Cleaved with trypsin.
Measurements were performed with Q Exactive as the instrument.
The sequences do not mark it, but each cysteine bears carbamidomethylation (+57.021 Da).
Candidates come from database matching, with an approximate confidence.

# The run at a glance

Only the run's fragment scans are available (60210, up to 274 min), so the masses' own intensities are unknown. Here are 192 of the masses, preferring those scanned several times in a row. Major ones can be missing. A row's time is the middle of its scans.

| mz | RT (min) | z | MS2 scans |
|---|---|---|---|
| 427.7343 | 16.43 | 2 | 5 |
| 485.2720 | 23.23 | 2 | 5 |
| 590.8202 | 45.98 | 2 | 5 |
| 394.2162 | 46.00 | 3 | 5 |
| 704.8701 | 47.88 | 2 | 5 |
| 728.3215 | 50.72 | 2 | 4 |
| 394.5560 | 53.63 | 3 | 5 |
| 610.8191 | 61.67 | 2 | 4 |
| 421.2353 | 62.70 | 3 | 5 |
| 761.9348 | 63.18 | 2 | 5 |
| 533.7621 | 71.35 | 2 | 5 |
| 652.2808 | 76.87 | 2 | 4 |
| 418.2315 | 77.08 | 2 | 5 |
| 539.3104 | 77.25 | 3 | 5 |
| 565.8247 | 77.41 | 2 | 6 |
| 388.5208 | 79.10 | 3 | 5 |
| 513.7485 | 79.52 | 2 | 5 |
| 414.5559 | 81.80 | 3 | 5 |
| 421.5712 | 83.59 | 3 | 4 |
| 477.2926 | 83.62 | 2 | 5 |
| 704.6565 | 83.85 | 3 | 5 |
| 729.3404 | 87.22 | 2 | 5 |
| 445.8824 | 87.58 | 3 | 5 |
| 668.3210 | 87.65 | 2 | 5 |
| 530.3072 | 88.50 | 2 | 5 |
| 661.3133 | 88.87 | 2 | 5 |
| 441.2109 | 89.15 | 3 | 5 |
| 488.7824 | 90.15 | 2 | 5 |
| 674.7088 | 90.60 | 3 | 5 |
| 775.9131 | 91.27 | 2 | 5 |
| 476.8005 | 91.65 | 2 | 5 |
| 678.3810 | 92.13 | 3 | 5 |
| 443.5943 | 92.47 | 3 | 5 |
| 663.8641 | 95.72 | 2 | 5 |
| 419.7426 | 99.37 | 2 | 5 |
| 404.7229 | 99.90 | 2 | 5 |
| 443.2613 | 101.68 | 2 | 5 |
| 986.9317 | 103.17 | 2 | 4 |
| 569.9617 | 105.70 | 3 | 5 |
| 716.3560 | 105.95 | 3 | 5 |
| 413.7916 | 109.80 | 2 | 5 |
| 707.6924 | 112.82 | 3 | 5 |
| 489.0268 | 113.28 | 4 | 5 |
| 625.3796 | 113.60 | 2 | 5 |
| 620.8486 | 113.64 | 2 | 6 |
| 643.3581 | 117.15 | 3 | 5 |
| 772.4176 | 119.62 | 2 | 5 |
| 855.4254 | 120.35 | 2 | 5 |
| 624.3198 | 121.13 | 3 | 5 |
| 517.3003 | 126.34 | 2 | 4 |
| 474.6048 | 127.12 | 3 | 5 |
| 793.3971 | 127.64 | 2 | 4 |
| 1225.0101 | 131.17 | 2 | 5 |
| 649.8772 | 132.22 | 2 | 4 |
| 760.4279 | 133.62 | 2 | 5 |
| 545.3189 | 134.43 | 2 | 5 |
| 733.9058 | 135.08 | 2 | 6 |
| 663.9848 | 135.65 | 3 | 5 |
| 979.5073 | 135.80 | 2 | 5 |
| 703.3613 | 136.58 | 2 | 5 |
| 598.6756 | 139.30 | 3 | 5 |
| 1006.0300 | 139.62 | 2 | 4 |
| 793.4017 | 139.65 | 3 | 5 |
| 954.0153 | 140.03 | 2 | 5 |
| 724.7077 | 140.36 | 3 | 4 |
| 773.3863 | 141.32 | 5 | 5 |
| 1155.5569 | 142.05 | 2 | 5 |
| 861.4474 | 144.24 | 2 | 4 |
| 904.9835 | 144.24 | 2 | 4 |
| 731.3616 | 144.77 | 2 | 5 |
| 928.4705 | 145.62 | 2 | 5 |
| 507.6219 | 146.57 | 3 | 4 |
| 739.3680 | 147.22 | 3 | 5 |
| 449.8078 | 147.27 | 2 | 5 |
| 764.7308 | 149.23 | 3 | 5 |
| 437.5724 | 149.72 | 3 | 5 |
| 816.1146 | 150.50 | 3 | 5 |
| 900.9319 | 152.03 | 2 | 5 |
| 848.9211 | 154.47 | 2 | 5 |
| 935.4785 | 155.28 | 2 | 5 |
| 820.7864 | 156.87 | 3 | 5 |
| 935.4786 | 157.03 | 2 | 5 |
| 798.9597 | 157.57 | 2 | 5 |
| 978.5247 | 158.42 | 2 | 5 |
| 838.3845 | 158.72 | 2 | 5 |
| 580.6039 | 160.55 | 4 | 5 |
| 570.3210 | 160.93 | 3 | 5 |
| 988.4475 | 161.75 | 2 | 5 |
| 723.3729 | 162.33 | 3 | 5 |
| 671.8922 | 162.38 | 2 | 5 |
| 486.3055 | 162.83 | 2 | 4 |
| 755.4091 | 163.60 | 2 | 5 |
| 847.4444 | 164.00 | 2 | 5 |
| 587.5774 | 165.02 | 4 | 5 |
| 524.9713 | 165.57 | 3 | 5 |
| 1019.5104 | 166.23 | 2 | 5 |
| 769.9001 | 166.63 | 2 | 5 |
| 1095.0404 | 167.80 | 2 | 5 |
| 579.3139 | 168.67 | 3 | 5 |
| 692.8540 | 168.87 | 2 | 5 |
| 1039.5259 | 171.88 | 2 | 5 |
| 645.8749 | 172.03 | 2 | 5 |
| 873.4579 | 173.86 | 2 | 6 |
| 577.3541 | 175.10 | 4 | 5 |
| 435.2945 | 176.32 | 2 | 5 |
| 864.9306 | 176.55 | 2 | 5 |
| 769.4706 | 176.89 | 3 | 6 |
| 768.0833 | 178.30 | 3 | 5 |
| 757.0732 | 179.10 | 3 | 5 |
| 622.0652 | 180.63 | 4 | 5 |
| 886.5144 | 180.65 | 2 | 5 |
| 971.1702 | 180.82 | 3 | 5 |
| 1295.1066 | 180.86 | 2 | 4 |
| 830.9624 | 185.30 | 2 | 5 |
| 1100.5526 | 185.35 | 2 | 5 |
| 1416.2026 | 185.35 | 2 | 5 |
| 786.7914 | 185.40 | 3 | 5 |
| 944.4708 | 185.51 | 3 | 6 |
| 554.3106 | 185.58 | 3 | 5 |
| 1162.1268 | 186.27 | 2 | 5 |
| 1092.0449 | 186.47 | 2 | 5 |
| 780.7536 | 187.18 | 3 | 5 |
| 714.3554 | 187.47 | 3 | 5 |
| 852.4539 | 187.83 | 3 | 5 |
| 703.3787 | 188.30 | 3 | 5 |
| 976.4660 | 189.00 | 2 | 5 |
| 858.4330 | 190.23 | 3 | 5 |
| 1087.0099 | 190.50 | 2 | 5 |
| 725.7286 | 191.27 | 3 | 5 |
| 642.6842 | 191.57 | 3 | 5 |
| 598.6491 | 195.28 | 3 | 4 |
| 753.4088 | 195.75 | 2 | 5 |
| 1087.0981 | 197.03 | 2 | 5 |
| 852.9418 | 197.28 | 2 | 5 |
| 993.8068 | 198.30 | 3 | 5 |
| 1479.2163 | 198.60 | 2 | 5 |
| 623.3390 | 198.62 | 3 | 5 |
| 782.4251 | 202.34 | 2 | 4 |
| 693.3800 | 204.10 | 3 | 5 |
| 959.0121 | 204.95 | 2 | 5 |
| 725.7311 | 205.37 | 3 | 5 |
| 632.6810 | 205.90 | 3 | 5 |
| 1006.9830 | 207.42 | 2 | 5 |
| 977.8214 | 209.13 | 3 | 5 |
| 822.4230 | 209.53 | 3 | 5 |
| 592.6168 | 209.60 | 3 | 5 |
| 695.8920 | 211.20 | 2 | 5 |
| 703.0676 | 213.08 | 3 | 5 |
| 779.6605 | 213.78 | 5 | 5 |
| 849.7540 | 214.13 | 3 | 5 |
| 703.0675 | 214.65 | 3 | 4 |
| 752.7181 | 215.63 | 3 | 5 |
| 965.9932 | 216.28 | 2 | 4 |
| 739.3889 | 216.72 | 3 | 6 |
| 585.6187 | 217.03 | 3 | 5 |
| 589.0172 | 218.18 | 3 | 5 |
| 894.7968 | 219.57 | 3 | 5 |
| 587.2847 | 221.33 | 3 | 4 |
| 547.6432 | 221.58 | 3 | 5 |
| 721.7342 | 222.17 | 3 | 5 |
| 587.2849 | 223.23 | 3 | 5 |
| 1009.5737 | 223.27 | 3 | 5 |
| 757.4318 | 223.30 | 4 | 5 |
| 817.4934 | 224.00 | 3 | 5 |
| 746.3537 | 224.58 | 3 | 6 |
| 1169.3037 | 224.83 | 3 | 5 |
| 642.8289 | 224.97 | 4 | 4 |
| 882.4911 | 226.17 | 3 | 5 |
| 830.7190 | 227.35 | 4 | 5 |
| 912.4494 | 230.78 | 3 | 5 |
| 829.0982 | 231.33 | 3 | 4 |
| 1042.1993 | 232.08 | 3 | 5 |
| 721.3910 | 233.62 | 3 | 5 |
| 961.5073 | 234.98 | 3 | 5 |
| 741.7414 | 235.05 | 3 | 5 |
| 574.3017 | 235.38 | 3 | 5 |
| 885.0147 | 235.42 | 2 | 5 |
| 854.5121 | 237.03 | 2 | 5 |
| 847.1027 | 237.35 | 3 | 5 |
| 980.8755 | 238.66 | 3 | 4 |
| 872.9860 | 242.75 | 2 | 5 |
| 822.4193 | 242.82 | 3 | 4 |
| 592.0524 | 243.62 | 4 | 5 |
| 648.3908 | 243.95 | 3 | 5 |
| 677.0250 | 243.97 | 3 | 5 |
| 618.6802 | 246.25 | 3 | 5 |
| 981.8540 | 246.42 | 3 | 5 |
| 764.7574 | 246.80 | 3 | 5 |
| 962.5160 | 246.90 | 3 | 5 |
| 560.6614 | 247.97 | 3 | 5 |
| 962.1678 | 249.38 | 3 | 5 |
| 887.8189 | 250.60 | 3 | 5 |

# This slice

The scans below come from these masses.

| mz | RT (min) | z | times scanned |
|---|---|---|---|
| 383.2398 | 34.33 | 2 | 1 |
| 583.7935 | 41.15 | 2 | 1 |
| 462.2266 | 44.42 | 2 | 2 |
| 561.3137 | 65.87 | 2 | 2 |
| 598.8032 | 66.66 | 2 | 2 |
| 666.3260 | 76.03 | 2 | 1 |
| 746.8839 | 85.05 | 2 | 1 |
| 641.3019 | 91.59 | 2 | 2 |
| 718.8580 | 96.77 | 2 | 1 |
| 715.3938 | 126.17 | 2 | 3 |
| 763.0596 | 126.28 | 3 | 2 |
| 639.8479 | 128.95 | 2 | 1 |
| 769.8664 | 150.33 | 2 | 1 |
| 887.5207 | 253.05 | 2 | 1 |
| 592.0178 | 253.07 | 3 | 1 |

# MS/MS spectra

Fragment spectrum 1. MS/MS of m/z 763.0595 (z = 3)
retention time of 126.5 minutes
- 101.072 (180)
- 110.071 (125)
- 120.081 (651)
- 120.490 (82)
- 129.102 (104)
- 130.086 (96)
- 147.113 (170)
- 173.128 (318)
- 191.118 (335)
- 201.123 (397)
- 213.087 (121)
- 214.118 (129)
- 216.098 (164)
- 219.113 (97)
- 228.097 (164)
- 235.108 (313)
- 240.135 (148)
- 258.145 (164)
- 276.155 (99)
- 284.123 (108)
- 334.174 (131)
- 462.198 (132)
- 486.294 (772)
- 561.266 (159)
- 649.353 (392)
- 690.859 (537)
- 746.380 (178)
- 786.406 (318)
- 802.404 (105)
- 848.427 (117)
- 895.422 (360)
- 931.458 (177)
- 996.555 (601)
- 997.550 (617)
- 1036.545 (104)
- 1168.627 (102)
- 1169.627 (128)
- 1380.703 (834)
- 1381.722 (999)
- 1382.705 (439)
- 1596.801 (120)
Fragment ions: 147.113: y1 +K; 276.155: y2 +E; 486.294: y4 +PL; 649.353: y5 +Y; 786.406: y6 +H; 996.555: y8 +PL; 1168.627: y10 +AT; 201.123: b2 +IS; 258.145: b3 +G; 129.102: y1-H2O; 130.086: y1-NH3; 240.135: b3-H2O; 173.128: a2; 334.174: int. SFV; 110.071: immonium H; 120.081: immonium F; 997.550: y8 13C; 1169.627: y10 13C
Candidate: ISGTSFVSHSDATPLHYPLEK isolated at M+1, 0.90

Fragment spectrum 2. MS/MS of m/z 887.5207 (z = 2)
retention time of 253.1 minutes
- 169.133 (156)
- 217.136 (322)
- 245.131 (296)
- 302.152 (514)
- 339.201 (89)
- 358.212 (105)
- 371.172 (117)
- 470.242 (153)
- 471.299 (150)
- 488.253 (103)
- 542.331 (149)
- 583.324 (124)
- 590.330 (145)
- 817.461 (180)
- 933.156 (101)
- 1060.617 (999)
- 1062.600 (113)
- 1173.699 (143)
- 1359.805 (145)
Fragment ions: 590.330: y5; 1060.617: y9; 1173.699: y10 +I; 1359.805: y12 +SV; 245.131: b2 +IM; 302.152: b3 +G; 583.324: b6-H2O; 217.136: a2; 358.212: int. IPF; 542.331: int. PFIIA
Candidate: IMGLSVIPFIIAQFPK, 0.90

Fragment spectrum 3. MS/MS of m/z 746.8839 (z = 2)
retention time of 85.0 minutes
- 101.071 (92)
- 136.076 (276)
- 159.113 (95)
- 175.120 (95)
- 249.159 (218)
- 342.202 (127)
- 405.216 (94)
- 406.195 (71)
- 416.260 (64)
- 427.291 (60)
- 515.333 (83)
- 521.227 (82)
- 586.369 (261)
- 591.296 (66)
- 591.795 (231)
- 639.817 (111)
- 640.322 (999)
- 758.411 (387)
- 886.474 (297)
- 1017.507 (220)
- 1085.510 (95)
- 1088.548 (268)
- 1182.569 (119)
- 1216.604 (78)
Fragment ions: 175.120: y1 +R; 416.260: y3 +LQ; 515.333: y4 +V; 586.369: y5 +A; 758.411: y7 +GD; 886.474: y8 +Q; 1017.507: y9 +M; 1088.548: y10 +A; 1216.604: y11 +Q; 405.216: b3 +IYQ; 342.202: y6-H2O^2; 249.159: a2; 101.071: immonium Q; 136.076: immonium Y
Candidate: IYQAMQGDAVLQR, 0.99

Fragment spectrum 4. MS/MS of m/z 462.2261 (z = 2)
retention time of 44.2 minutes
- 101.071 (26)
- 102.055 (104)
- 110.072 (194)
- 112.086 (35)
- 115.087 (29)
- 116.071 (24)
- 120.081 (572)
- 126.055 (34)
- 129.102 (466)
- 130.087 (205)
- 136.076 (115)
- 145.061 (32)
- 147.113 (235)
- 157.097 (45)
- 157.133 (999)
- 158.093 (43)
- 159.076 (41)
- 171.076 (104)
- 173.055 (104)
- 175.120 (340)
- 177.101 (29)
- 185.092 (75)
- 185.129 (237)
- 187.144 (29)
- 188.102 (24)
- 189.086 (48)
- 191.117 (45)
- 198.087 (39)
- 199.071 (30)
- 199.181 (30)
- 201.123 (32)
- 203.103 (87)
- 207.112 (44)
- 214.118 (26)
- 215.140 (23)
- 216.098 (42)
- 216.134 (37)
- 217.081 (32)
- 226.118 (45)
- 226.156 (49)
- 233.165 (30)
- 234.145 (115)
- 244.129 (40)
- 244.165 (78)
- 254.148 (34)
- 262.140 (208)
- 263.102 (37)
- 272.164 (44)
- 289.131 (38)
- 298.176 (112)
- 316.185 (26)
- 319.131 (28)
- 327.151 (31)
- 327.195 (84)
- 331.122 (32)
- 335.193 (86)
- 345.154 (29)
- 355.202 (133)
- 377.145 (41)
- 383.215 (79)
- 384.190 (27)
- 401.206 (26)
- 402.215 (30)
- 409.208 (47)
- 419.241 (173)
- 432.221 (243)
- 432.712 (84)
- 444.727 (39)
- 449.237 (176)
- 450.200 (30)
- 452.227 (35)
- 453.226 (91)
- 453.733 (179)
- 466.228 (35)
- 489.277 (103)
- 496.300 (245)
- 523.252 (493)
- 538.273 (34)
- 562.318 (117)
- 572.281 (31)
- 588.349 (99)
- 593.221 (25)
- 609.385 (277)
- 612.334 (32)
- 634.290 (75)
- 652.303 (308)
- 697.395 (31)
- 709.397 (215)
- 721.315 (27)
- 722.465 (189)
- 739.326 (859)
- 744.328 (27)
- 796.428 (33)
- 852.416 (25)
Fragment ions: 147.113: y1 +K; 262.140: y2 +D; 409.208: y3 +F; 466.228: y4 +G; 523.252: y5 +G; 652.303: y6 +E; 739.326: y7 +S; 852.416: y8 +L; 185.129: b2 +AL; 272.164: b3 +S; 401.206: b4 +E; 129.102: y1-H2O; 130.087: y1-NH3; 244.129: y2-H2O; 634.290: y6-H2O; 721.315: y7-H2O; 254.148: b3-H2O; 157.133: a2; 244.165: a3; 453.226: precursor-H2O^2; 189.086: int. SE-CO; 199.071: int. SE-H2O; 201.123: int. LS; 217.081: int. SE; 263.102: int. FD; 377.145: int. GGFD; 102.055: immonium E; 120.081: immonium F
Candidate: ALSEGGFDK, 0.99

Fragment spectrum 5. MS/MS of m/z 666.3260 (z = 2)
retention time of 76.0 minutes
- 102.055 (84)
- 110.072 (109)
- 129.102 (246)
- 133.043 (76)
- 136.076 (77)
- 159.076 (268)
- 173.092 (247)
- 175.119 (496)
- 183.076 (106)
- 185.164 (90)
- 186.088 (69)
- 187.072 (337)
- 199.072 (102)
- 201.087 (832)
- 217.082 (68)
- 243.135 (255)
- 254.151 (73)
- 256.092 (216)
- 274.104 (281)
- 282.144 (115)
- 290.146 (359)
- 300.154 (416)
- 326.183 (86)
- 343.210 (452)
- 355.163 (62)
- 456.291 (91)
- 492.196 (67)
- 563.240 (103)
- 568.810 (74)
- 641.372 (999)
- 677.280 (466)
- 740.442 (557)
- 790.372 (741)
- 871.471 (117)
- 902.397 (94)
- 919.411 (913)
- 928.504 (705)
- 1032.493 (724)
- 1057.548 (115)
Fragment ions: 175.119: y1 +R; 290.146: y2 +D; 492.196: y4 +SD; 563.240: y5 +A; 677.280: y6 +N; 790.372: y7 +L; 919.411: y8 +E; 1032.493: y9 +L; 201.087: b2 +EA; 300.154: b3 +V; 902.397: y8-NH3; 183.076: b2-H2O; 282.144: b3-H2O; 102.055: a1; 173.092: a2; 159.076: int. AS; 186.088: int. NA; 243.135: int. LE; 256.092: int. ASD-H2O; 274.104: int. ASD
Candidate: EAVLELNASDDR, 0.99

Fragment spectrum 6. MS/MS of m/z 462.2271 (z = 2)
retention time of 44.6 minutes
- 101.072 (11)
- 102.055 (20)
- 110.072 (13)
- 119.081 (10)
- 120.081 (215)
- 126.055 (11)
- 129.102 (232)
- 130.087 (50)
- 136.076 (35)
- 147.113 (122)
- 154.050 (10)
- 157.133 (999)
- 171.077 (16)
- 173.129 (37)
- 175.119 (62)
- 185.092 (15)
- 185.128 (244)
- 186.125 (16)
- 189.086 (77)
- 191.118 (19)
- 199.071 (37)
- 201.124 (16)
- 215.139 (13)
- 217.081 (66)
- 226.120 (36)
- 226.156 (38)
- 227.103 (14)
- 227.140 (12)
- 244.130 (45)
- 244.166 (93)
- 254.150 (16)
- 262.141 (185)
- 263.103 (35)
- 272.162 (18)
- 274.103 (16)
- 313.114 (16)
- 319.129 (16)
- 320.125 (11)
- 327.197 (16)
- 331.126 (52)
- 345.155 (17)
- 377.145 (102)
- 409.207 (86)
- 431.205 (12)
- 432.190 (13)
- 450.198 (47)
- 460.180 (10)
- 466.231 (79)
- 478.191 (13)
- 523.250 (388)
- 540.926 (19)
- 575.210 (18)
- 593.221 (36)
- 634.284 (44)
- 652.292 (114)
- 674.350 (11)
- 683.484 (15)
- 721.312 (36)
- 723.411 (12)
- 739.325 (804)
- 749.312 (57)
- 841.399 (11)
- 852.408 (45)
Same precursor as scan 4 and at about the same time. Shared peaks include that scan's y1, y2, y3, y4, y5, y6, y7 and y8.
Fragment ions: 147.113: y1 +K; 262.141: y2 +D; 409.207: y3 +F; 466.231: y4 +G; 523.250: y5 +G; 652.292: y6 +E; 739.325: y7 +S; 852.408: y8 +L; 185.128: b2 +AL; 272.162: b3 +S; 129.102: y1-H2O; 130.087: y1-NH3; 244.130: y2-H2O; 634.284: y6-H2O; 721.312: y7-H2O; 254.150: b3-H2O; 157.133: a2; 244.166: a3; 173.129: int. LS-CO; 189.086: int. SE-CO; 199.071: int. SE-H2O; 201.124: int. LS; 217.081: int. SE; 263.103: int. FD; 274.103: int. SEG; 320.125: int. GFD; 331.126: int. SEGG; 377.145: int. GGFD; 102.055: immonium E; 120.081: immonium F
Candidate: ALSEGGFDK, 0.99

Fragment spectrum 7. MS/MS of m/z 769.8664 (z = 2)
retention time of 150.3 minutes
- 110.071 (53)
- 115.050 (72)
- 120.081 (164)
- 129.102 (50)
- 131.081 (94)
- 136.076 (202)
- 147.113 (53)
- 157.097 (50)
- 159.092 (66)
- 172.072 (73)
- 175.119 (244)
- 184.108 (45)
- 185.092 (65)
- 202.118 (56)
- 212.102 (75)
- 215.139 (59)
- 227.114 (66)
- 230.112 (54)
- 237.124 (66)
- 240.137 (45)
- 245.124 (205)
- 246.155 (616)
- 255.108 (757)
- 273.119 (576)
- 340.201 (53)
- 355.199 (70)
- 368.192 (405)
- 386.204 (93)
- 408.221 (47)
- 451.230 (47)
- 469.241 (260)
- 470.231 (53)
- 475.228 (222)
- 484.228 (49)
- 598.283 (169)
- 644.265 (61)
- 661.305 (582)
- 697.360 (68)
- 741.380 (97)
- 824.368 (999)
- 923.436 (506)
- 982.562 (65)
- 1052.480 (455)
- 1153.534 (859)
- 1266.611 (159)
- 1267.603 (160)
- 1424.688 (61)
Fragment ions: none made
Candidate: unassigned

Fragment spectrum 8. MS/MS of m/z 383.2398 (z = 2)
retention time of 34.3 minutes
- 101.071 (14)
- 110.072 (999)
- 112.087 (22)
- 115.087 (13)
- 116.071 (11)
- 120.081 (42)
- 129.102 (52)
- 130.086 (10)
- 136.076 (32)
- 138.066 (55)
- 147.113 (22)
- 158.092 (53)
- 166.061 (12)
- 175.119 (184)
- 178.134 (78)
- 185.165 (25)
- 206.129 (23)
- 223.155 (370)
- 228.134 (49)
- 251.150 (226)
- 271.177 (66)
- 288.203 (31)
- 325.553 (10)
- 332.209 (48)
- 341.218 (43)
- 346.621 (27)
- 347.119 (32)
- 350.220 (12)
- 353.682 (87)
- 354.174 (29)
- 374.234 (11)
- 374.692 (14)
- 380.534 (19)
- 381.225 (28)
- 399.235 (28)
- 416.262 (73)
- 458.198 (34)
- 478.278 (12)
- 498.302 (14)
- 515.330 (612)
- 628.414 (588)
Fragment ions: 175.119: y1 +R; 288.203: y2 +L; 515.330: y5 +GLG; 628.414: y6 +L; 251.150: b2 +HL; 478.278: b5 +GLG; 158.092: y1-NH3; 271.177: y2-NH3; 498.302: y5-NH3; 223.155: a2; 374.234: precursor-H2O^2; 228.134: int. GLG; 341.218: int. LGLG; 110.072: immonium H; 112.087: immonium R-NH3
Candidate: HLGLGLR, 0.35; else HIGIGLR, 0.30
Mass alone cannot separate the I and L versions.

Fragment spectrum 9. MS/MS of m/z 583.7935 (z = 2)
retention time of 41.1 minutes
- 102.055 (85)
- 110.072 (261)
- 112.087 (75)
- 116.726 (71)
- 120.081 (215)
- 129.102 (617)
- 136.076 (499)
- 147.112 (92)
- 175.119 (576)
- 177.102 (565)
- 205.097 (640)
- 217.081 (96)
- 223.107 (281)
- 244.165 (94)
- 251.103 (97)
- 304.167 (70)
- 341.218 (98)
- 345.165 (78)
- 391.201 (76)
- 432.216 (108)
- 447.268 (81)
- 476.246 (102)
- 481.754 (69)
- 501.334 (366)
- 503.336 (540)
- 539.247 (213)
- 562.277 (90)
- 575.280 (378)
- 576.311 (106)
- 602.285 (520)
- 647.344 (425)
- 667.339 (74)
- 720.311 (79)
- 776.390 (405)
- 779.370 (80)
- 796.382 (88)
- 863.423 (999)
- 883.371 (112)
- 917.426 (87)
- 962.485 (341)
Fragment ions: 175.119: y1 +R; 447.268: y4 +SGK; 576.311: y5 +E; 647.344: y6 +A; 776.390: y7 +E; 863.423: y8 +S; 432.216: y8^2; 962.485: y9 +V; 481.754: y9^2; 205.097: b2 +GF; 304.167: b3 +V; 391.201: b4 +S; 720.311: b7 +EAE; 177.102: a2; 575.280: precursor-NH3^2; 217.081: int. SE; 102.055: immonium E; 112.087: immonium R-NH3; 120.081: immonium F
Candidate: GFVSEAESGKR, 0.99

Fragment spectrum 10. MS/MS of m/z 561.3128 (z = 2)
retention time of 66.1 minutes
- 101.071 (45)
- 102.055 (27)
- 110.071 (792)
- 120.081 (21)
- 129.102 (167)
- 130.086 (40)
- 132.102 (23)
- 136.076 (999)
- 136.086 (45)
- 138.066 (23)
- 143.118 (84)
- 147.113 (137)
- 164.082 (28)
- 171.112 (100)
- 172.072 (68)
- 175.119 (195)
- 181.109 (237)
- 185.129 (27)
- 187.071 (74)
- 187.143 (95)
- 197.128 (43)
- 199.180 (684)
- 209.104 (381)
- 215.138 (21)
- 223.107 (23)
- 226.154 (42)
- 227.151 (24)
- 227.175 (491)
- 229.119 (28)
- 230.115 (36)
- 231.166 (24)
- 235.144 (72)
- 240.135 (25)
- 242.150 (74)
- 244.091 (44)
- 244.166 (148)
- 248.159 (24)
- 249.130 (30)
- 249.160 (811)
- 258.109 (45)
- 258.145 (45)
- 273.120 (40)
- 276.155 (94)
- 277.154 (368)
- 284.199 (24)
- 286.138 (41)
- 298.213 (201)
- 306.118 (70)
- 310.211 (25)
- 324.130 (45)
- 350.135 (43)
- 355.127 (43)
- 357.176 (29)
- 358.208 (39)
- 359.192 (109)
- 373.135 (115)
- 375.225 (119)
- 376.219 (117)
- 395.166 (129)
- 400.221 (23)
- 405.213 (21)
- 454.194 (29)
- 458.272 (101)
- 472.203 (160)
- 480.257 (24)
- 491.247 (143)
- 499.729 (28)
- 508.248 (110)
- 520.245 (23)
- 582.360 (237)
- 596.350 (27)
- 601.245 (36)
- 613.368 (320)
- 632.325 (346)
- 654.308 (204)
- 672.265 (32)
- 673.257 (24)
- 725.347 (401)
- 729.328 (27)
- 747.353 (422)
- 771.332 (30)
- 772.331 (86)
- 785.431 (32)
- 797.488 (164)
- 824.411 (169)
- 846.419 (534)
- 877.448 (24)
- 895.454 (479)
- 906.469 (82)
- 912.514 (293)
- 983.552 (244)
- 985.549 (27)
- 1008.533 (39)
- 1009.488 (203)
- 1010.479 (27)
Fragment ions: 175.119: y1 +R; 613.368: y5; 797.488: y7 +AI; 912.514: y8 +D; 983.552: y9 +A; 209.104: b2 +HA; 324.130: b3 +D; 395.166: b4 +A; 508.248: b5 +I; 400.221: y3-NH3; 306.118: b3-H2O; 181.109: a2; 480.257: a5; 258.109: int. ADA; 310.211: int. IPV; 102.055: immonium E; 110.071: immonium H
Candidate: HADAIPVLER isolated at M+1, 0.99

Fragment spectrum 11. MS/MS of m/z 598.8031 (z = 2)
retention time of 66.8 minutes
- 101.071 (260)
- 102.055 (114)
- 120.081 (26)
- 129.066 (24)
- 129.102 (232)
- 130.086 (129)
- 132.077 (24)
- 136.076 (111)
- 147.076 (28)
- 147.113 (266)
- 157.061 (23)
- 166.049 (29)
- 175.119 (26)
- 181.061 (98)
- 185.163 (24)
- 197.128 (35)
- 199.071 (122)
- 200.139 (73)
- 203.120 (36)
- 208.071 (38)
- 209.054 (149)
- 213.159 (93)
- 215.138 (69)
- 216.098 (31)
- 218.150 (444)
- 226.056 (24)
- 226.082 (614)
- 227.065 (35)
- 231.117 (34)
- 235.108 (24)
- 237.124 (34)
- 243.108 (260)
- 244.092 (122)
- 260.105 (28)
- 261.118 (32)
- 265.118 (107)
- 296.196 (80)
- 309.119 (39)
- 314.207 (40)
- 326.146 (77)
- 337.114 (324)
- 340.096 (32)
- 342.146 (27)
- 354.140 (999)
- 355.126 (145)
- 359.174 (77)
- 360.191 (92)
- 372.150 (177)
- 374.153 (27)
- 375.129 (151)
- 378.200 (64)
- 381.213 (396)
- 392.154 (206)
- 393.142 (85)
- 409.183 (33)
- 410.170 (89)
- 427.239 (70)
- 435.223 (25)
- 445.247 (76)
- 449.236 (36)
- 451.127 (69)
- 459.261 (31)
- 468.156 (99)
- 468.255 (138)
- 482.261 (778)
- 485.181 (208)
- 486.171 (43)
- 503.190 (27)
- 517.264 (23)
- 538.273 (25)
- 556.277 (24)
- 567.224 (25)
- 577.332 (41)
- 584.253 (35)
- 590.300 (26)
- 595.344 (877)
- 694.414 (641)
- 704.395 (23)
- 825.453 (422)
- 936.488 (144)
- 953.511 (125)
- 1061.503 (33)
Fragment ions: none made
Candidate: not identified

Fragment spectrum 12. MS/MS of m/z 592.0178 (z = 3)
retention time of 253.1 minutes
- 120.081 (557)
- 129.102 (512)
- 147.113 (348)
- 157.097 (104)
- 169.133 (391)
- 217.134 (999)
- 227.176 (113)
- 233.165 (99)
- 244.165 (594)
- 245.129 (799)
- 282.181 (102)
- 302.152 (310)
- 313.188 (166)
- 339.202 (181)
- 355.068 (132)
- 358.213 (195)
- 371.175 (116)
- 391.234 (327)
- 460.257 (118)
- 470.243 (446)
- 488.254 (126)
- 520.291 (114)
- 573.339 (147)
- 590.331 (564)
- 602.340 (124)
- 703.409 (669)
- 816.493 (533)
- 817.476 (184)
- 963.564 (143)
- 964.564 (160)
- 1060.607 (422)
Same neutral mass as scan 2, in a different charge state and at about the same time. The peaks in common include that scan's b2, b3, y5 and y9.
Fragment ions: 147.113: y1 +K; 244.165: y2 +P; 391.234: y3 +F; 590.331: y5 +AQ; 703.409: y6 +I; 816.493: y7 +I; 963.564: y8 +F; 1060.607: y9 +P; 245.129: b2 +IM; 302.152: b3 +G; 129.102: y1-H2O; 217.134: a2; 227.176: int. II; 313.188: int. IAQ; 358.213: int. IPF; 460.257: int. IAQF; 120.081: immonium F; 964.564: y8 13C
Candidate: IMGLSVIPFIIAQFPK, 0.98

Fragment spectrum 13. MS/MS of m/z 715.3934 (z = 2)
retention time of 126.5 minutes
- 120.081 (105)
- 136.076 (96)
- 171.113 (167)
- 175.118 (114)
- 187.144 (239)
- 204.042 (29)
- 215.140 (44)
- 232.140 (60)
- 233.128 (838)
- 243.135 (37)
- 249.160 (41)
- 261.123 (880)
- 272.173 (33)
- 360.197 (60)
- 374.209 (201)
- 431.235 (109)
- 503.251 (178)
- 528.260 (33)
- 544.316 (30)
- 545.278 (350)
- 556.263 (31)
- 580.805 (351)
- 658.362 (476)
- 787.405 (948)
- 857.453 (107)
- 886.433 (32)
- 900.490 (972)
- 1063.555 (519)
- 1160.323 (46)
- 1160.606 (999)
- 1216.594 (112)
Fragment ions: 175.118: y1 +R; 232.140: y2 +G; 360.197: y3 +Q; 431.235: y4 +A; 545.278: y5 +N; 658.362: y6 +L; 787.405: y7 +E; 900.490: y8 +I; 1063.555: y9 +Y; 1160.606: y10 +P; 580.805: y10^2; 171.113: b2 +LG; 215.140: int. IE-CO; 233.128: int. PY-CO; 243.135: int. IE; 261.123: int. PY; 374.209: int. PYI; 503.251: int. PYIE; 136.076: immonium Y
Candidate: LGVPYIELNAQGR, 0.99

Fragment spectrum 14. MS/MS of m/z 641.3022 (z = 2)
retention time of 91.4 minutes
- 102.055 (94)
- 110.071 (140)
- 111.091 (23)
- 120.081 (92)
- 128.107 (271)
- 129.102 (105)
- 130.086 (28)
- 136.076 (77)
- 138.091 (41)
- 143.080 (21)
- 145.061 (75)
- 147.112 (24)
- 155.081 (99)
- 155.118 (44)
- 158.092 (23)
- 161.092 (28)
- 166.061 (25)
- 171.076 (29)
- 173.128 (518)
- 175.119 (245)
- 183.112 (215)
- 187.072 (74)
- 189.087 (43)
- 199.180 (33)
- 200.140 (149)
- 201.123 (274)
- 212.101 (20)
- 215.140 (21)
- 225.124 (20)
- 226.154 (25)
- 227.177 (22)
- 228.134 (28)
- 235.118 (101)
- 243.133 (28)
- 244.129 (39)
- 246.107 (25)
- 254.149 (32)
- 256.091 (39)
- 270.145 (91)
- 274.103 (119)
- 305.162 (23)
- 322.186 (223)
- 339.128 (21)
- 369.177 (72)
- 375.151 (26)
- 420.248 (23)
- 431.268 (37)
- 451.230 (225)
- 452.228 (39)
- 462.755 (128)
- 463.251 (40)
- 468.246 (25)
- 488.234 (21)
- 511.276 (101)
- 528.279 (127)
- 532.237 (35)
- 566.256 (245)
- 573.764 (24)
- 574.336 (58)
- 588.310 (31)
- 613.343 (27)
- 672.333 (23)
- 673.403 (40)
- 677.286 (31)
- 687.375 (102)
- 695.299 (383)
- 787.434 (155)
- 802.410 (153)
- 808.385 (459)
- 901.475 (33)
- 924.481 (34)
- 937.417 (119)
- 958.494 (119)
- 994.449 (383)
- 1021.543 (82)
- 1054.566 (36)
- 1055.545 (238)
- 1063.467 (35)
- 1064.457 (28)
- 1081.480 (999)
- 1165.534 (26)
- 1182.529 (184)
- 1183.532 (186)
Fragment ions: 175.119: y1 +R; 322.186: y2 +F; 451.230: y3 +E; 566.256: y4 +D; 695.299: y5 +E; 808.385: y6 +L; 937.417: y7 +E; 994.449: y8 +G; 1081.480: y9 +S; 1182.529: y10 +T; 201.123: b2 +VT; 158.092: y1-NH3; 305.162: y2-NH3; 677.286: y5-H2O; 1063.467: y9-H2O; 1064.457: y9-NH3; 532.237: y9-H2O^2; 183.112: b2-H2O; 270.145: b3-H2O; 173.128: a2; 145.061: int. SG; 161.092: int. TS-CO; 171.076: int. TS-H2O; 187.072: int. GE; 189.087: int. TS; 215.140: int. EL-CO; 225.124: int. EL-H2O; 243.133: int. EL; 246.107: int. TSG; 256.091: int. SGE-H2O; 274.103: int. SGE; 375.151: int. TSGE; 102.055: immonium E; 120.081: immonium F; 1183.532: y10 13C
Candidate: VTSGELEDEFR, 0.99
Likely co-fragmented peptide: NLPGVDVANVER, charge 2, m/z 641.84; its peaks: 228.134: b2; 588.310: y5; 687.375: y6; 802.410: y7; 901.475: y8; 958.494: y9; 1055.545: y10

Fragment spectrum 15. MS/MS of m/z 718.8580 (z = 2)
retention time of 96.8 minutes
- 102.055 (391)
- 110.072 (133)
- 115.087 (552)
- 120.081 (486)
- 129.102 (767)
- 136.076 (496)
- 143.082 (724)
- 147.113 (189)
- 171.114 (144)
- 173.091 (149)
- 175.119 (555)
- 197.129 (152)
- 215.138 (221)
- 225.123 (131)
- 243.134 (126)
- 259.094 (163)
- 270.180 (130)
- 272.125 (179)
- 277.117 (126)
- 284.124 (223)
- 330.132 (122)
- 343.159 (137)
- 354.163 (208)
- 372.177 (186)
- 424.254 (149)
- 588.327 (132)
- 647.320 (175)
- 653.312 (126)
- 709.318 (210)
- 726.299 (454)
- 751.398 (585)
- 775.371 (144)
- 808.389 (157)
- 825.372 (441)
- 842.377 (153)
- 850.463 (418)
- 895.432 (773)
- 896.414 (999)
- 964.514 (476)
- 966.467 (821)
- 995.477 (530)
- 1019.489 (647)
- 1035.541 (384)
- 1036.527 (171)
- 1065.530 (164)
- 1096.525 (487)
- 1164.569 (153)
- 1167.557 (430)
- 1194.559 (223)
Fragment ions: 175.119: y1 +R; 709.318: y6; 808.389: y7 +V; 895.432: y8 +S; 966.467: y9 +A; 1065.530: y10 +V; 1194.559: y11 +E; 243.134: b2 +EI; 372.177: b3 +E; 225.123: b2-H2O; 354.163: b3-H2O; 102.055: a1; 215.138: a2; 120.081: immonium F
Candidate: EIEVASVDSFQGR, 0.85

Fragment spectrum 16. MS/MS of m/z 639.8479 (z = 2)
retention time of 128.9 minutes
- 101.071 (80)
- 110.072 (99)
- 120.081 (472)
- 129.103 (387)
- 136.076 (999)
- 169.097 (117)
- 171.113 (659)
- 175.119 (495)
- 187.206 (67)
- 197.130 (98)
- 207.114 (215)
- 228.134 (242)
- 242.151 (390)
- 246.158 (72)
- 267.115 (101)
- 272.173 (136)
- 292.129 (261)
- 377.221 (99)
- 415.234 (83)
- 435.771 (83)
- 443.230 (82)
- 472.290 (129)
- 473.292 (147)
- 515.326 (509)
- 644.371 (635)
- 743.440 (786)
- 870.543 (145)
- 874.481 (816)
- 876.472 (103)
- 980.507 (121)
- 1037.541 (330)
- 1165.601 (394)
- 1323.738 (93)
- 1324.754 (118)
Fragment ions: 175.119: y1 +R; 246.158: y2 +A; 515.326: y5 +GLV; 644.371: y6 +E; 743.440: y7 +V; 874.481: y8 +M; 1037.541: y9 +Y; 1165.601: y11 +GA; 171.113: b2 +LG; 242.151: b3 +A; 292.129: int. GAY; 136.076: immonium Y
Candidate: LGAYMVEGLVAR, 0.99

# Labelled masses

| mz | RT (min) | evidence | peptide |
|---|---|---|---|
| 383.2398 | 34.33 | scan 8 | HLGLGLR (only a guess) |
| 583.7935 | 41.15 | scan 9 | GFVSEAESGKR |
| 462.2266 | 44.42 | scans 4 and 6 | ALSEGGFDK |
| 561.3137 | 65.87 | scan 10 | HADAIPVLER isolated at M+1 |
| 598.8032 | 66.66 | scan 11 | not assigned |
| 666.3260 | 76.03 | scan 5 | EAVLELNASDDR |
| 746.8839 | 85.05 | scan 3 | IYQAMQGDAVLQR |
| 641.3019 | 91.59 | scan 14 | VTSGELEDEFR |
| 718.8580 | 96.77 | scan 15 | EIEVASVDSFQGR |
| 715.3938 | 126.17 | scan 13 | LGVPYIELNAQGR |
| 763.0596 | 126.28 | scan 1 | ISGTSFVSHSDATPLHYPLEK isolated at M+1 |
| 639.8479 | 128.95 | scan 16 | LGAYMVEGLVAR |
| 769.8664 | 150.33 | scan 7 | not assigned |
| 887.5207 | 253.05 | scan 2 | IMGLSVIPFIIAQFPK |
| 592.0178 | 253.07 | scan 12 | IMGLSVIPFIIAQFPK |